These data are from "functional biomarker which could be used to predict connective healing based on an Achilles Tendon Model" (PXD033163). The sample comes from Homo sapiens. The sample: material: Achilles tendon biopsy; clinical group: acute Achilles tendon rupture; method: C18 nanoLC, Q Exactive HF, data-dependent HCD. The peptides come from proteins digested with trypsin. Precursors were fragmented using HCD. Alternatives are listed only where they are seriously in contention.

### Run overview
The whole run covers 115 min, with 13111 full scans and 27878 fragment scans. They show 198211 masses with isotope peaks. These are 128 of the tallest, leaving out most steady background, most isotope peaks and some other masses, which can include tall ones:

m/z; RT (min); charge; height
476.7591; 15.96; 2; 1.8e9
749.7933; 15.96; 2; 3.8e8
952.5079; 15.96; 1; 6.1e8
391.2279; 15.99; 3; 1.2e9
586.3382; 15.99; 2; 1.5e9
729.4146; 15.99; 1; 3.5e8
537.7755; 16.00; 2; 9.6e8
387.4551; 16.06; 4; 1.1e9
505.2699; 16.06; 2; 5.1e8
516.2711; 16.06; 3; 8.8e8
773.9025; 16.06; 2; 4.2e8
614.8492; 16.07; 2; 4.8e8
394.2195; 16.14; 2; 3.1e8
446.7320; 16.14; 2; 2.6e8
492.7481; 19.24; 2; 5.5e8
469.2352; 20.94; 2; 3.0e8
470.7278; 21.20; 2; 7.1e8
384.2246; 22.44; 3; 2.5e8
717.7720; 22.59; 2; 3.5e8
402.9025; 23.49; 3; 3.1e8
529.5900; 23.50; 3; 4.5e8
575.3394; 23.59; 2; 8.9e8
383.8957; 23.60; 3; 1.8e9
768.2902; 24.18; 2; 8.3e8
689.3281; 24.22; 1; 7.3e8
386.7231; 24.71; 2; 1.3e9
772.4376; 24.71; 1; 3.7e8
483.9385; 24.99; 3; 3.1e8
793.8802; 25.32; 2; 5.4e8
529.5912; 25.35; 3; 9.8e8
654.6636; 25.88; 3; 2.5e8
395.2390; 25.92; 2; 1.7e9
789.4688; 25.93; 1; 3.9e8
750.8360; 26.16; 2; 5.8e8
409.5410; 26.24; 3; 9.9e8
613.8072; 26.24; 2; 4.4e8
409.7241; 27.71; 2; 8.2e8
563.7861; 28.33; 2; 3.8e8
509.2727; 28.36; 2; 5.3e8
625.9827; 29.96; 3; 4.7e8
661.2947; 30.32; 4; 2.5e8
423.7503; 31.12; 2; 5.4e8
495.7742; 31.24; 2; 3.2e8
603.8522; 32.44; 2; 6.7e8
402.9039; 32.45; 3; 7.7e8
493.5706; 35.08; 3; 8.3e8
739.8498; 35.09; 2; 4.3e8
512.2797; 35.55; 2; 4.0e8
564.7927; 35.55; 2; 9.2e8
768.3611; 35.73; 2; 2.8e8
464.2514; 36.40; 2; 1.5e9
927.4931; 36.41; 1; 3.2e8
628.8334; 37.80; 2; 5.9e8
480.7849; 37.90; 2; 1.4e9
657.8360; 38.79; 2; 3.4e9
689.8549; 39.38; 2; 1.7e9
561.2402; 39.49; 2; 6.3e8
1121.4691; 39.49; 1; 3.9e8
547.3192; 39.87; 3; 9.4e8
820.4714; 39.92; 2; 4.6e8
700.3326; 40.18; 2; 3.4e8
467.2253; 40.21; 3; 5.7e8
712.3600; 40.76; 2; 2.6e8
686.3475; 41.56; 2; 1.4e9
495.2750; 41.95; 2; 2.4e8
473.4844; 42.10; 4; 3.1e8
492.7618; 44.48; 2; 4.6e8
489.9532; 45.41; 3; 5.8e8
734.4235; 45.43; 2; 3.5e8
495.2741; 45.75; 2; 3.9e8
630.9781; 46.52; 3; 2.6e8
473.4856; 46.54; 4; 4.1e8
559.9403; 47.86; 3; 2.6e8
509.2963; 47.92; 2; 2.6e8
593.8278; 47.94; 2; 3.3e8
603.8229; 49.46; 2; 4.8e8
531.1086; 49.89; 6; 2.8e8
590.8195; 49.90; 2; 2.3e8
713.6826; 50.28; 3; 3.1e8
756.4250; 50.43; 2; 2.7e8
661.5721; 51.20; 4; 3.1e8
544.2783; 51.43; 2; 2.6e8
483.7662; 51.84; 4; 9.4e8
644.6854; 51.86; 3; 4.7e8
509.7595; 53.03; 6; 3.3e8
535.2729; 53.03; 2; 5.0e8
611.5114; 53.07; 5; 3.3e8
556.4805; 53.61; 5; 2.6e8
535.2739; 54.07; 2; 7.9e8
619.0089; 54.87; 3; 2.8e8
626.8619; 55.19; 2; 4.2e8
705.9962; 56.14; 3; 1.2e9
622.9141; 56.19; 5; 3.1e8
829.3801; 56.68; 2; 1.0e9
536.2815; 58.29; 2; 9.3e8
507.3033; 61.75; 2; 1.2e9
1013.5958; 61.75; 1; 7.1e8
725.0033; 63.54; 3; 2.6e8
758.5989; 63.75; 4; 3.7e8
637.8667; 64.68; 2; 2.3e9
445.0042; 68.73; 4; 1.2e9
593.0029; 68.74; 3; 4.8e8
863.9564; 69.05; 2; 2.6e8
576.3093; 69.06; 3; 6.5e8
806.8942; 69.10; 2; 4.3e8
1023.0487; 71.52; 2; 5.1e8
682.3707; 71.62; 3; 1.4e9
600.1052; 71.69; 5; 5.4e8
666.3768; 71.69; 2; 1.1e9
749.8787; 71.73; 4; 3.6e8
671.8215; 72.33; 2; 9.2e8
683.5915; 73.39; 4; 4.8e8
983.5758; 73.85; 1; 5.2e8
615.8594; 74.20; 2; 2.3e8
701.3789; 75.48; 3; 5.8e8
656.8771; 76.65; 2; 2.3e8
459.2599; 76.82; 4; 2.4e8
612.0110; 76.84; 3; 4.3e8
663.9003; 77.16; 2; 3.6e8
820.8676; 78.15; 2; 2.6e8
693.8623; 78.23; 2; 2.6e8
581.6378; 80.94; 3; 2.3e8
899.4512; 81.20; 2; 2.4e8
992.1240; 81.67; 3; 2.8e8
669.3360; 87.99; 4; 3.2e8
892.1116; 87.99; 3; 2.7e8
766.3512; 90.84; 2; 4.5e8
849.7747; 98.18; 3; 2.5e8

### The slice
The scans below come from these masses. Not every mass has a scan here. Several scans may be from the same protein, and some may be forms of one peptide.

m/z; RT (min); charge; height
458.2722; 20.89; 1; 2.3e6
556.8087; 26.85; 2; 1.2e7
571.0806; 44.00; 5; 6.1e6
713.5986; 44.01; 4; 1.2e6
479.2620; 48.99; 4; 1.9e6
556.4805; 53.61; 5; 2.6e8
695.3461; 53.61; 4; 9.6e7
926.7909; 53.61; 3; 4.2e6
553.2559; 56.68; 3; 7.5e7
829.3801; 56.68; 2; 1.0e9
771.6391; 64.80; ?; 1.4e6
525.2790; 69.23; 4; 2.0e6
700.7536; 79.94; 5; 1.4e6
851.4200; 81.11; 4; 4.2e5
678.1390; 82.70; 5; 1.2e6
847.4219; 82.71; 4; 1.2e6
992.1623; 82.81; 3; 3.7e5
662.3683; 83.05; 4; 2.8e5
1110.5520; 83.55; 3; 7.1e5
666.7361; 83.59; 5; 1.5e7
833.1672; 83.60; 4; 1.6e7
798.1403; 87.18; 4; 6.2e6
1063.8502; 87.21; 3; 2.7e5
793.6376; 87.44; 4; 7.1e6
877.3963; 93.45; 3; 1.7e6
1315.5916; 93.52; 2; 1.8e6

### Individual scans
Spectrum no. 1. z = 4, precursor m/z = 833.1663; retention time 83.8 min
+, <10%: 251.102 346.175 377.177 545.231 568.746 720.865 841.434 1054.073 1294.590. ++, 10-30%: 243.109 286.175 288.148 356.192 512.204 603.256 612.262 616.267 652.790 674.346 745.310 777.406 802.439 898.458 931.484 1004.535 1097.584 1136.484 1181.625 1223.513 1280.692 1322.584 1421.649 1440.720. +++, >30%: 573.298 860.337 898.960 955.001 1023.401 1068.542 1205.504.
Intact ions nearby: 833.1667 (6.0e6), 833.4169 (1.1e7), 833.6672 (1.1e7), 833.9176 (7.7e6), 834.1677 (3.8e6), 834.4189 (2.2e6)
Ions assigned:
| m/z | ion |
|---|---|
| 377.177 | y3 +SDR |
| 573.298 | y5 +PV |
| 674.346 | y6 +T |
| 802.439 | y7 +K |
| 931.484 | y8 +E |
| 1068.542 | y9 +H |
| 1181.625 | y10 +L |
| 1280.692 | y11 +V |
| 1440.720 | y12 +C[Carbamidomethyl] |
| 720.865 | y12(2+) |
| 777.406 | y13(2+) +L |
| 841.434 | y14(2+) +Q |
| 898.458 | y15(2+) +N |
| 955.001 | y16(2+) +L |
| 1004.535 | y17(2+) +V |
| 1054.073 | y18(2+) +V |
| 1097.584 | y19(2+) +S |
| 288.148 | b2 +RM |
| 545.231 | b4 +PC[Carbamidomethyl] |
| 616.267 | b5 +A |
| 745.310 | b6 +E |
| 860.337 | b7 +D |
| 1023.401 | b8 +Y |
| 512.204 | b8(2+) |
| 1136.484 | b9 +L |
| 568.746 | b9(2+) |
| 1223.513 | b10 +S |
| 612.262 | b10(2+) |
| 1322.584 | b11 +V |
| 1421.649 | b12 +V |
| 1205.504 | b10-18 |
| 603.256 | b10-18(2+) |
| 652.790 | b11-18(2+) |
| 1294.590 | a11 |
| 243.109 | internal NQ |
| 286.175 | internal SVV |
| 356.192 | internal LNQ |
| 898.960 | y15(2+) M+1 |
Peptide: RMPC[Carbamidomethyl]AEDYLSVVLNQLC[Carbamidomethyl]VLHEKTPVSDR - 99%

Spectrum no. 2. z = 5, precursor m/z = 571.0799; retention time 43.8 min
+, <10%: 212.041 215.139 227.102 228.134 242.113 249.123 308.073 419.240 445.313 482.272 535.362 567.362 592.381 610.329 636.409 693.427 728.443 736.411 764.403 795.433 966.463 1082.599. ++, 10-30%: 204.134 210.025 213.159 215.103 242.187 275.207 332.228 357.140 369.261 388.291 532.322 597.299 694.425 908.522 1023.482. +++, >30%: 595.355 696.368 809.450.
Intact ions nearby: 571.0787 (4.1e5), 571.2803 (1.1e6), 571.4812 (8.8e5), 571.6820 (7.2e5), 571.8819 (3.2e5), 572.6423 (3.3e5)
Ions assigned:
| m/z | ion |
|---|---|
| 275.207 | y2 +KK |
| 388.291 | y3 +L |
| 535.362 | y4 +F |
| 636.409 | y5 +T |
| 213.159 | b2 +LV |
| 369.261 | b3 +R |
| 595.355 | b5 +PE |
| 694.425 | b6 +V |
| 809.450 | b7 +D |
| 908.522 | b8 +V |
| 567.362 | a5 |
| 215.103 | internal VD |
| 227.102 | internal PE |
| 242.187 | internal LK |
| 249.123 | internal TF |
| 308.073 | internal M[Oxidation]C[Carbamidomethyl] |
| 482.272 | internal VRPE |
Peptide: LVRPEVDVM[Oxidation]C[Carbamidomethyl]TAFH[Carbamidomethyl]DNEETFLKK - 15%; alternatively LVRPEVDVM[Oxidation]C[Carbamidomethyl]TAFHDNEETFLK[Carbamidomethyl]K - 5%; alternatively LVRPEVDVM[Oxidation]C[Carbamidomethyl]TAFHDNEETFLKK[Carbamidomethyl] - 5%; alternatively something unlisted - 75%

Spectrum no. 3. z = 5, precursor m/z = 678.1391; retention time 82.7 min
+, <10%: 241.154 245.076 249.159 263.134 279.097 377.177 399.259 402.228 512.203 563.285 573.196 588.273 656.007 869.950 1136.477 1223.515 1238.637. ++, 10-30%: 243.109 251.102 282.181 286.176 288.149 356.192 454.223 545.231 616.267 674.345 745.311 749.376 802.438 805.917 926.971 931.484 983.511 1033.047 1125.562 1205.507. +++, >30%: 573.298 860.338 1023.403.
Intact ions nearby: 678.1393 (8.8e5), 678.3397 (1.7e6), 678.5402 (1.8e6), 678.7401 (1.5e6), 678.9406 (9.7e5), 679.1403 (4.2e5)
Against scan 1, this peptide measures about 57.02 Da heavier. Recurring here: scan 1's b8(2+), b9, b10, y3, y5, y6, y7 and y8. Shifted by that mass, divided by the ion's charge: scan 1's y9 to 1125.562, y10 to 1238.637, y12(2+) to 749.376, y13(2+) to 805.917, y14(2+) to 869.950.
Ions assigned:
| m/z | ion |
|---|---|
| 377.177 | y3 +SDR |
| 573.298 | y5 +PV |
| 674.345 | y6 +T |
| 802.438 | y7 +K |
| 931.484 | y8 +E |
| 1125.562 | y9 +H[Carbamidomethyl] |
| 563.285 | y9(2+) |
| 1238.637 | y10 +L |
| 749.376 | y12(2+) +C[Carbamidomethyl]V |
| 805.917 | y13(2+) +L |
| 869.950 | y14(2+) +Q |
| 926.971 | y15(2+) +N |
| 983.511 | y16(2+) +L |
| 656.007 | y16(3+) |
| 1033.047 | y17(2+) +V |
| 288.149 | b2 +RM |
| 545.231 | b4 +PC[Carbamidomethyl] |
| 616.267 | b5 +A |
| 745.311 | b6 +E |
| 860.338 | b7 +D |
| 1023.403 | b8 +Y |
| 512.203 | b8(2+) |
| 1136.477 | b9 +L |
| 1223.515 | b10 +S |
| 1205.507 | b10-18 |
| 588.273 | a5 |
| 243.109 | internal NQ |
| 245.076 | internal ED |
| 251.102 | internal DY-28 |
| 279.097 | internal DY |
| 286.176 | internal SVV |
| 356.192 | internal LNQ |
| 399.259 | internal LSVV |
| 573.196 | internal PC[Carbamidomethyl]AED |
Peptide: RMPC[Carbamidomethyl]AEDYLSVVLNQLC[Carbamidomethyl]VLH[Carbamidomethyl]EKTPVSDR - 90%

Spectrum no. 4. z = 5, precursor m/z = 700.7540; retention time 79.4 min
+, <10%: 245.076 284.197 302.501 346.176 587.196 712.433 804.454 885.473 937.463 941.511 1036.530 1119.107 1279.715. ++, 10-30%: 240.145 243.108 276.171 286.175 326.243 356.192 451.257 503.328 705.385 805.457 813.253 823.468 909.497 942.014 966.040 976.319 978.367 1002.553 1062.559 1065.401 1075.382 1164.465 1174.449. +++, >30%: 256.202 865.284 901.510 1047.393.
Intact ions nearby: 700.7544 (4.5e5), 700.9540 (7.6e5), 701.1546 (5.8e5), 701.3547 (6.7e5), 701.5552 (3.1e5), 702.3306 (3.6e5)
Ions assigned:
| m/z | ion |
|---|---|
| 503.328 | y4 |
| 705.385 | y6 +SD |
| 804.454 | y7 +V |
| 901.510 | y8 +P |
| 451.257 | y8(2+) |
| 1002.553 | y9 +T |
| 941.511 | y16(2+) |
| 1062.559 | y18(2+) +NQ |
| 1119.107 | y19(2+) +L |
| 587.196 | b5 |
| 865.284 | b7 +DY |
| 978.367 | b8 +L |
| 1065.401 | b9 +S |
| 1164.465 | b10 +V |
| 1047.393 | b9-18 |
| 243.108 | internal NQ |
| 286.175 | internal SVV |
| 356.192 | internal LNQ |
| 942.014 | y16(2+) M+1 |
Peptide: M[Oxidation]PC[Carbamidomethyl]AE[Dehydrated]DYLSVVLNQLC[Carbamidomethyl]VLHEKTPVSDRVTK - 20%; alternatively M[Oxidation]PC[Carbamidomethyl]AED[Dehydrated]YLSVVLNQLC[Carbamidomethyl]VLHEKTPVSDRVTK - 15%; alternatively something unlisted - 65%

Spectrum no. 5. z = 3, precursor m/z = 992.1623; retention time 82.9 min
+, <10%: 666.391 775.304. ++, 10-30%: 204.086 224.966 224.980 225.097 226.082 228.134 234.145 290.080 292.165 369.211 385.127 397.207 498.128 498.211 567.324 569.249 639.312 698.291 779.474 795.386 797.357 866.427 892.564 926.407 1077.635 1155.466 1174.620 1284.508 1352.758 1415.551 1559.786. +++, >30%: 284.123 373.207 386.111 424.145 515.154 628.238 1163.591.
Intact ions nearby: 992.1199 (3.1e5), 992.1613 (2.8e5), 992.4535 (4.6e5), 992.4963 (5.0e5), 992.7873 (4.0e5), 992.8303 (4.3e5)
Ions assigned:
| m/z | ion |
|---|---|
| 567.324 | y4 |
| 666.391 | y5 +V |
| 779.474 | y6 +L |
| 892.564 | y7 +L |
| 1077.635 | y9 +NA |
| 1352.758 | y11 +FQ |
| 226.082 | b2 +[Gln->pyro-Glu]-QN |
| 386.111 | b3 +C[Carbamidomethyl] |
| 515.154 | b4 +E |
| 628.238 | b5 +L |
| 775.304 | b6 +F |
| 498.128 | b4-17 |
Peptide: [Gln->pyro-Glu]-QNC[Carbamidomethyl]ELFEQLGEYKFQNALLVRYTK - 90%
Probable co-eluting peptide: SHC[Carbamidomethyl]IAEVENDEMPADLPSLAADFVESK, 3+, precursor 992.12. Ions: b2 225.097, y2 234.145, b3 385.127, b4 498.211, b5 569.249, b6 698.291, y7 795.386, b7 797.357, y8 866.427, b8 926.407, b10 1155.466, y11 1163.591, b11 1284.508, b12 1415.551, y15 1559.786

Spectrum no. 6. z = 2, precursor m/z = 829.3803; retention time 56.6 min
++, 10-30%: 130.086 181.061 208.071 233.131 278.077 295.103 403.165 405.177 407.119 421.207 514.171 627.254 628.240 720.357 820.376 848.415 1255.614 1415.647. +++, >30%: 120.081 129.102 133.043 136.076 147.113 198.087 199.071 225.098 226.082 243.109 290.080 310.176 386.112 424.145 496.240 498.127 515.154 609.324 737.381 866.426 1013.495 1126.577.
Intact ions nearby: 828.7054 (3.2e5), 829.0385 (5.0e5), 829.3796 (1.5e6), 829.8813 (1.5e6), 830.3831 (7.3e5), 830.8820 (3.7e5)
Ions assigned:
| m/z | ion |
|---|---|
| 147.113 | y1 +K |
| 310.176 | y2 +Y |
| 496.240 | y4 +GE |
| 609.324 | y5 +L |
| 737.381 | y6 +Q |
| 866.426 | y7 +E |
| 1013.495 | y8 +F |
| 1126.577 | y9 +L |
| 1255.614 | y10 +E |
| 1415.647 | y11 +C[Carbamidomethyl] |
| 243.109 | b2 +QN |
| 129.102 | y1-18 |
| 130.086 | y1-17 |
| 421.207 | y3-18 |
| 720.357 | y6-17 |
| 848.415 | y7-18 |
| 225.098 | b2-18 |
| 226.082 | b2-17 |
| 386.112 | b3-17 |
| 514.171 | b4-18 |
| 515.154 | b4-17 |
| 627.254 | b5-18 |
| 628.240 | b5-17 |
| 820.376 | prec-18(2+) |
| 290.080 | internal C[Carbamidomethyl]E |
| 403.165 | internal C[Carbamidomethyl]EL |
| 405.177 | internal FEQ |
| 120.081 | imm(F) |
| 133.043 | imm(C(cam)) |
| 136.076 | imm(Y) |
Peptide: QNC[Carbamidomethyl]ELFEQLGEYK - 99%

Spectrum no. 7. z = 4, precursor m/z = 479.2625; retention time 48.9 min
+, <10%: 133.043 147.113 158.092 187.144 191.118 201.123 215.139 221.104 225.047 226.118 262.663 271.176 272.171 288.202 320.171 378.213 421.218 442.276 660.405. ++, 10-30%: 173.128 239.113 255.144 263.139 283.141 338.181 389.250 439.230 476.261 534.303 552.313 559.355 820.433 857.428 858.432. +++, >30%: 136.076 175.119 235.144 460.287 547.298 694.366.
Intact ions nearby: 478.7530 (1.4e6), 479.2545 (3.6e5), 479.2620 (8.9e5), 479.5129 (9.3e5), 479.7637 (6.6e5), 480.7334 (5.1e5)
Ions assigned:
| m/z | ion |
|---|---|
| 175.119 | y1 +R |
| 288.202 | y2 +L |
| 389.250 | y3 +T |
| 460.287 | y4 +A |
| 559.355 | y5 +V |
| 660.405 | y6 +T |
| 820.433 | y7 +C[Carbamidomethyl] |
| 201.123 | b2 +SL |
| 338.181 | b3 +H |
| 439.230 | b4 +T |
| 552.313 | b5 +L |
| 158.092 | y1-17 |
| 271.176 | y2-17 |
| 442.276 | y4-18 |
| 320.171 | b3-18 |
| 421.218 | b4-18 |
| 534.303 | b5-18 |
| 173.128 | a2 |
| 187.144 | internal TL-28 |
| 215.139 | internal TL |
| 221.104 | internal HT-18 |
| 226.118 | internal D[Dehydrated]K |
| 239.113 | internal HT |
| 283.141 | internal GD[Dehydrated]K |
| 133.043 | imm(C(cam)) |
Peptide: SLHTLFGD[Dehydrated]KLC[Carbamidomethyl]TVATLR - 80%; alternatively something unlisted - 20%

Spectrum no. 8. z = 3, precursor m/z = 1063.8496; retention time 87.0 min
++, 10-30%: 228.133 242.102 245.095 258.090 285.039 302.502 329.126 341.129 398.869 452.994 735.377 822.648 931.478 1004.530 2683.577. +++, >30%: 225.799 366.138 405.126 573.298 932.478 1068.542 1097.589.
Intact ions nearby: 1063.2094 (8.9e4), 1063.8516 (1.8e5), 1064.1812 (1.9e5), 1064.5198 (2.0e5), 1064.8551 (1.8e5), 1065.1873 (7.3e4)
Relative to scan 1, the neutral mass is about 140.11 Da lighter. Recurring here: scan 1's y5, y8, y9, y17(2+) and y19(2+). Moved by the same mass: that scan's b4 to 405.126 (b3 here).
Ions assigned:
| m/z | ion |
|---|---|
| 573.298 | y5 |
| 931.478 | y8 +EKT |
| 1068.542 | y9 +H |
| 1004.530 | y17(2+) |
| 1097.589 | y19(2+) +SV |
| 245.095 | b2 +M[Oxidation]P |
| 405.126 | b3 +C[Carbamidomethyl] |
| 341.129 | b3-64 |
| 329.126 | internal PC[Carbamidomethyl]A |
Peptide: M[Oxidation]PC[Carbamidomethyl]AEDYLSVVLNQLC[Carbamidomethyl]VLHEKTPVSDR - 90%

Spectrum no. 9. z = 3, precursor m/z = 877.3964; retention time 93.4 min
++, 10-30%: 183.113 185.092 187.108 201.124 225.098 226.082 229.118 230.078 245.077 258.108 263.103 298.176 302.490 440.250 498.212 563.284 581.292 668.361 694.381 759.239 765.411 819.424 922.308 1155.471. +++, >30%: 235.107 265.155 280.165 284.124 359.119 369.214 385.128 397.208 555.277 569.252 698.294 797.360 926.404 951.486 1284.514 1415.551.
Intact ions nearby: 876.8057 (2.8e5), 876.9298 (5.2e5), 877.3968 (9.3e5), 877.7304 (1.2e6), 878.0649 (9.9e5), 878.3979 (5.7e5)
Ions assigned:
| m/z | ion |
|---|---|
| 265.155 | y2 +FV |
| 819.424 | y8 |
| 225.098 | b2 +SH |
| 385.128 | b3 +C[Carbamidomethyl] |
| 498.212 | b4 +I |
| 569.252 | b5 +A |
| 698.294 | b6 +E |
| 797.360 | b7 +V |
| 926.404 | b8 +E |
| 1155.471 | b10 +ND |
| 1284.514 | b11 +E |
| 1415.551 | b12 +M |
| 183.113 | internal SL-18 |
| 185.092 | internal PS |
| 201.124 | internal SL |
| 229.118 | internal EV |
| 230.078 | internal ND |
| 235.107 | internal DF-28 |
| 245.077 | internal DE |
| 258.108 | internal AAD |
| 263.103 | internal DF |
| 280.165 | internal LPS-18 |
| 284.124 | internal PAD |
| 298.176 | internal LPS |
| 359.119 | internal END |
| 369.214 | internal PSLA |
| 397.208 | internal PADL |
| 440.250 | internal PSLAA |
| 555.277 | internal PSLAAD |
| 581.292 | internal PADLPS |
Peptide: SHC[Carbamidomethyl]IAEVENDEMPADLPSLAADFV - 99%

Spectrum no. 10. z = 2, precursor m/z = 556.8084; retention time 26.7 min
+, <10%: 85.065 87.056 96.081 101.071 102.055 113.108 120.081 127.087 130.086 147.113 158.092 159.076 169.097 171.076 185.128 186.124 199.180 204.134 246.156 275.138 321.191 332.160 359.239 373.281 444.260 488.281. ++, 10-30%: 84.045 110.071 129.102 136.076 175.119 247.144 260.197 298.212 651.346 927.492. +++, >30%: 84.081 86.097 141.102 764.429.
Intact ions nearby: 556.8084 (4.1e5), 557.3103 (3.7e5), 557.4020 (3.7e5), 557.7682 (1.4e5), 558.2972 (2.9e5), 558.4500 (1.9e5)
Ions assigned:
| m/z | ion |
|---|---|
| 175.119 | y1 +R |
| 246.156 | y2 +A |
| 359.239 | y3 +I |
| 488.281 | y4 +E |
| 651.346 | y5 +Y |
| 764.429 | y6 +L |
| 927.492 | y7 +Y |
| 186.124 | b1 +[Carbamidomethyl]-K |
| 158.092 | y1-17 |
| 332.160 | b2-17 |
| 444.260 | b3-18 |
| 321.191 | a2 |
| 84.045 | imm(E-18) |
| 84.081 | imm(K-17) |
| 86.097 | imm(L/I) |
| 102.055 | imm(E) |
| 136.076 | imm(Y) |
Peptide: [Carbamidomethyl]-KYLYEIAR - 65%; alternatively K[Carbamidomethyl]YLYEIAR - 20%

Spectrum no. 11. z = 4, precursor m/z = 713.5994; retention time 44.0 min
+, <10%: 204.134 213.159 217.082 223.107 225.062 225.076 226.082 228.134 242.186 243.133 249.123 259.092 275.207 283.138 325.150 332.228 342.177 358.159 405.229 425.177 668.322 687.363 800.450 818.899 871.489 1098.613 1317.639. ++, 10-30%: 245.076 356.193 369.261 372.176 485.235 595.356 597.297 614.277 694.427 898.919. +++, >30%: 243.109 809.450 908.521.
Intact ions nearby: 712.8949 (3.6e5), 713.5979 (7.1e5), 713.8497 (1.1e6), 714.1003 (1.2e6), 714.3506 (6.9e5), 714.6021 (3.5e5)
Ions assigned: no ion series assigned
Peptide: not identified

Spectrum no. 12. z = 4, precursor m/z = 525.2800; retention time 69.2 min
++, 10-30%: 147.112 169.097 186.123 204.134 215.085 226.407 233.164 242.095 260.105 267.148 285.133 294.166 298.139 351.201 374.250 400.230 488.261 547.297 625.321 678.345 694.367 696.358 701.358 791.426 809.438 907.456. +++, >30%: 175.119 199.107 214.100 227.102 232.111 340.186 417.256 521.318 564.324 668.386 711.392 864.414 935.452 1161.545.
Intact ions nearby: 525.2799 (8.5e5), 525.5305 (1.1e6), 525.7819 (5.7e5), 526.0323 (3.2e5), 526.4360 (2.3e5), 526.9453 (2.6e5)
Ions assigned:
| m/z | ion |
|---|---|
| 175.119 | y1 +R |
| 417.256 | y3 +AK[Carbamyl] |
| 564.324 | y4 +F |
| 711.392 | y5 +F |
| 294.166 | b2 +RH |
| 864.414 | b6 |
| 935.452 | b7 +A |
| 1161.545 | b9 +PE |
| 694.367 | b11(2+) +LL |
| 400.230 | y3-17 |
| 547.297 | y4-17 |
| 907.456 | a7 |
| 169.097 | internal AP |
| 199.107 | internal PE-28 |
| 227.102 | internal PE |
| 298.139 | internal APE |
| 340.186 | internal PEL |
Peptide: RHPYFYAPELLFFAK[Carbamyl]R - 90%

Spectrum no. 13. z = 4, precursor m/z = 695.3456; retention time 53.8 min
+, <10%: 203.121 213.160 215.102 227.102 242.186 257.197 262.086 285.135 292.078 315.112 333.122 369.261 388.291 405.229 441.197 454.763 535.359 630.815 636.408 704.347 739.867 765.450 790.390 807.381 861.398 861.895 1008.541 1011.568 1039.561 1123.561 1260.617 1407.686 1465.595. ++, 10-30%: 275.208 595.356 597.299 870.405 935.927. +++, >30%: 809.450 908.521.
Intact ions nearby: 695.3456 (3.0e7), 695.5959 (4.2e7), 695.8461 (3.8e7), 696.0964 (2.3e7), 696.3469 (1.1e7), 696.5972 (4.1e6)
Ions assigned:
| m/z | ion |
|---|---|
| 275.208 | y2 +KK |
| 388.291 | y3 +L |
| 535.359 | y4 +F |
| 636.408 | y5 +T |
| 765.450 | y6 +E |
| 1008.541 | y8 +NE |
| 1123.561 | y9 +D |
| 1260.617 | y10 +H |
| 630.815 | y10(2+) |
| 1407.686 | y11 +F |
| 704.347 | y11(2+) |
| 739.867 | y12(2+) +A |
| 790.390 | y13(2+) +T |
| 870.405 | y14(2+) +C[Carbamidomethyl] |
| 935.927 | y15(2+) +M |
| 213.160 | b2 +LV |
| 369.261 | b3 +R |
| 595.356 | b5 +PE |
| 809.450 | b7 +VD |
| 405.229 | b7(2+) |
| 908.521 | b8 +V |
| 454.763 | b8(2+) |
| 1039.561 | b9 +M |
| 257.197 | y2-18 |
| 861.398 | y14-18(2+) |
| 861.895 | y14-17(2+) |
| 1011.568 | a9 |
| 215.102 | internal VD |
| 227.102 | internal PE |
| 242.186 | internal LK |
| 262.086 | internal C[Carbamidomethyl]T |
| 285.135 | internal FH |
| 292.078 | internal MC[Carbamidomethyl] |
| 315.112 | internal C[Carbamidomethyl]TA-18 |
| 333.122 | internal C[Carbamidomethyl]TA |
| 441.197 | internal PEVD |
Peptide: LVRPEVDVMC[Carbamidomethyl]TAFHDNEETFLKK - 99%

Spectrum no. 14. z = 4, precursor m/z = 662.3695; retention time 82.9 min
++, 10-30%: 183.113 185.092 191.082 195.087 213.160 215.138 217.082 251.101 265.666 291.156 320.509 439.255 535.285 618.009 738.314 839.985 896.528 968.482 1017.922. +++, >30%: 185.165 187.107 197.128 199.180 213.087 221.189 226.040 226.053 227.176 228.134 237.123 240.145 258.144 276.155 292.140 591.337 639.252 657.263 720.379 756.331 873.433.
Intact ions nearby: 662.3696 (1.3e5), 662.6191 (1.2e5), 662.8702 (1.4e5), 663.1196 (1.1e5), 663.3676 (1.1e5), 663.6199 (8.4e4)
Ions assigned:
| m/z | ion |
|---|---|
| 276.155 | y2 +EK |
| 591.337 | y5 +TTL |
| 720.379 | y6 +E |
| 839.985 | y14(2+) |
| 896.528 | y15(2+) +L |
| 292.140 | b2 +H[Carbamidomethyl]P |
| 657.263 | b5 +DYS |
| 756.331 | b6 +V |
| 968.482 | b8 +VL |
| 258.144 | y2-18 |
| 639.252 | b5-18 |
| 738.314 | b6-18 |
Peptide: H[Carbamidomethyl]PDYSVVLLLRLAKTYETTLEK - 25%; alternatively [Carbamidomethyl]-HPDYSVVLLLRLAKTYETTLEK - 15%; alternatively something unlisted - 60%

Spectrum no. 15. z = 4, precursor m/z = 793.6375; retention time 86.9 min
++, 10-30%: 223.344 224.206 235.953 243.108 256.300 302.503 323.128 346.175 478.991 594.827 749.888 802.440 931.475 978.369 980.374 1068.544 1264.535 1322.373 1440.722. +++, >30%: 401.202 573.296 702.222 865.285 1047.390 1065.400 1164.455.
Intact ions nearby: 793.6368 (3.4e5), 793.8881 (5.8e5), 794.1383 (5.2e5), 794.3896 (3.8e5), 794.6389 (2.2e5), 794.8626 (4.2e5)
Ions assigned:
| m/z | ion |
|---|---|
| 573.296 | y5 |
| 802.440 | y7 +KT |
| 931.475 | y8 +E |
| 1068.544 | y9 +H |
| 1440.722 | y12 +C[Carbamidomethyl]VL |
| 702.222 | b6 |
| 865.285 | b7 +Y |
| 978.369 | b8 +L |
| 1065.400 | b9 +S |
| 1047.390 | b9-18 |
| 243.108 | internal NQ |
Peptide: M[Oxidation]PC[Carbamidomethyl]AED[Dehydrated]YLSVVLNQLC[Carbamidomethyl]VLHEKTPVSDR - 20%; alternatively M[Oxidation]PC[Carbamidomethyl]AE[Dehydrated]DYLSVVLNQLC[Carbamidomethyl]VLHEKTPVSDR - 15%; alternatively something unlisted - 65%

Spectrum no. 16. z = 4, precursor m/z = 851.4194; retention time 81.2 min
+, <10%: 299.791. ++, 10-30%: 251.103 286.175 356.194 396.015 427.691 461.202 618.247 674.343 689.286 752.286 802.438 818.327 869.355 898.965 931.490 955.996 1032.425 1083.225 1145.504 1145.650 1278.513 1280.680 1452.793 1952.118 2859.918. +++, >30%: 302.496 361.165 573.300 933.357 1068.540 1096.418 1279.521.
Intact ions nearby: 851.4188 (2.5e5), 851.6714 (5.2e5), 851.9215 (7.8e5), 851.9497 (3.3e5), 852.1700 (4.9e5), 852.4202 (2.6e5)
Ions assigned:
| m/z | ion |
|---|---|
| 573.300 | y5 |
| 674.343 | y6 +T |
| 802.438 | y7 +K |
| 931.490 | y8 +E |
| 1068.540 | y9 +H |
| 1280.680 | y11 +VL |
| 361.165 | b2 +[Carbamidomethyl]-RM[Oxidation] |
| 618.247 | b4 +PC[Carbamidomethyl] |
| 689.286 | b5 +A |
| 818.327 | b6 +E |
| 933.357 | b7 +D |
| 1096.418 | b8 +Y |
| 869.355 | b7-64 |
| 1032.425 | b8-64 |
| 1145.504 | b9-64 |
| 1278.513 | b10-18 |
| 1279.521 | b10-17 |
| 286.175 | internal SVV |
| 356.194 | internal LNQ |
Peptide: [Carbamidomethyl]-RM[Oxidation]PC[Carbamidomethyl]AEDYLSVVLNQLC[Carbamidomethyl]VLHEKTPVSDR - 40%; alternatively something unlisted - 60%

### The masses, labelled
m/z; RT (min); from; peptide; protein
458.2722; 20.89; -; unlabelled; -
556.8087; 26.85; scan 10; [Carbamidomethyl]-KYLYEIAR (site uncertain); ALB
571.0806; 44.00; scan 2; LVRPEVDVM[Oxidation]C[Carbamidomethyl]TAFH[Carbamidomethyl]DNEETFLKK (only a guess); ALB, if the peptide is right
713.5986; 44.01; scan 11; unlabelled; -
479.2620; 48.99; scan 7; SLHTLFGD[Dehydrated]KLC[Carbamidomethyl]TVATLR (uncertain); ALB, if the peptide is right
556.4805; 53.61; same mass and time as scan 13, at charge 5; LVRPEVDVMC[Carbamidomethyl]TAFHDNEETFLKK; ALB
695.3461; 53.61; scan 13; LVRPEVDVMC[Carbamidomethyl]TAFHDNEETFLKK; ALB
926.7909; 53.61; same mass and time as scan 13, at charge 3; LVRPEVDVMC[Carbamidomethyl]TAFHDNEETFLKK; ALB
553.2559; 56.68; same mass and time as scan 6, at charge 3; QNC[Carbamidomethyl]ELFEQLGEYK; ALB
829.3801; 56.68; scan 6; QNC[Carbamidomethyl]ELFEQLGEYK; ALB
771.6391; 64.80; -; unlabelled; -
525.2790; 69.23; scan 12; RHPYFYAPELLFFAK[Carbamyl]R; ALB
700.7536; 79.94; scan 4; M[Oxidation]PC[Carbamidomethyl]AE[Dehydrated]DYLSVVLNQLC[Carbamidomethyl]VLHEKTPVSDRVTK (only a guess); ALB, if the peptide is right
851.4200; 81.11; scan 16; [Carbamidomethyl]-RM[Oxidation]PC[Carbamidomethyl]AEDYLSVVLNQLC[Carbamidomethyl]VLHEKTPVSDR (only a guess); ALB, if the peptide is right
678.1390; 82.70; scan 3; RMPC[Carbamidomethyl]AEDYLSVVLNQLC[Carbamidomethyl]VLH[Carbamidomethyl]EKTPVSDR; ALB
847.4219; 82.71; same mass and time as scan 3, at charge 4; RMPC[Carbamidomethyl]AEDYLSVVLNQLC[Carbamidomethyl]VLH[Carbamidomethyl]EKTPVSDR; ALB
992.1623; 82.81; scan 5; [Gln->pyro-Glu]-QNC[Carbamidomethyl]ELFEQLGEYKFQNALLVRYTK; ALB
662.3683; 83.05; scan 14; H[Carbamidomethyl]PDYSVVLLLRLAKTYETTLEK (only a guess); ALB, if the peptide is right
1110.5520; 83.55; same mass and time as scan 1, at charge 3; RMPC[Carbamidomethyl]AEDYLSVVLNQLC[Carbamidomethyl]VLHEKTPVSDR; ALB
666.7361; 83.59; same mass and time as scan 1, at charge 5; RMPC[Carbamidomethyl]AEDYLSVVLNQLC[Carbamidomethyl]VLHEKTPVSDR; ALB
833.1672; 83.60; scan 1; RMPC[Carbamidomethyl]AEDYLSVVLNQLC[Carbamidomethyl]VLHEKTPVSDR; ALB
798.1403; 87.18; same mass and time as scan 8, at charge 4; M[Oxidation]PC[Carbamidomethyl]AEDYLSVVLNQLC[Carbamidomethyl]VLHEKTPVSDR; ALB
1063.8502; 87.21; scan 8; M[Oxidation]PC[Carbamidomethyl]AEDYLSVVLNQLC[Carbamidomethyl]VLHEKTPVSDR; ALB
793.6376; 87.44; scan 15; M[Oxidation]PC[Carbamidomethyl]AED[Dehydrated]YLSVVLNQLC[Carbamidomethyl]VLHEKTPVSDR (only a guess); ALB, if the peptide is right
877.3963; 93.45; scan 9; SHC[Carbamidomethyl]IAEVENDEMPADLPSLAADFV; ALB
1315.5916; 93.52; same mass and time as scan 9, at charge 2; SHC[Carbamidomethyl]IAEVENDEMPADLPSLAADFV; ALB

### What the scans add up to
- Scans 1, 3, 5, 6, 8, 9, 10, 12 and 13: 8 peptides of Albumin (ALB, P02768). These scans cover residues 139-184, 311-334, 414-437 and 469-496 of its 609 residues. Scans 2, 4, 7, 14, 15 and 16 may belong here too.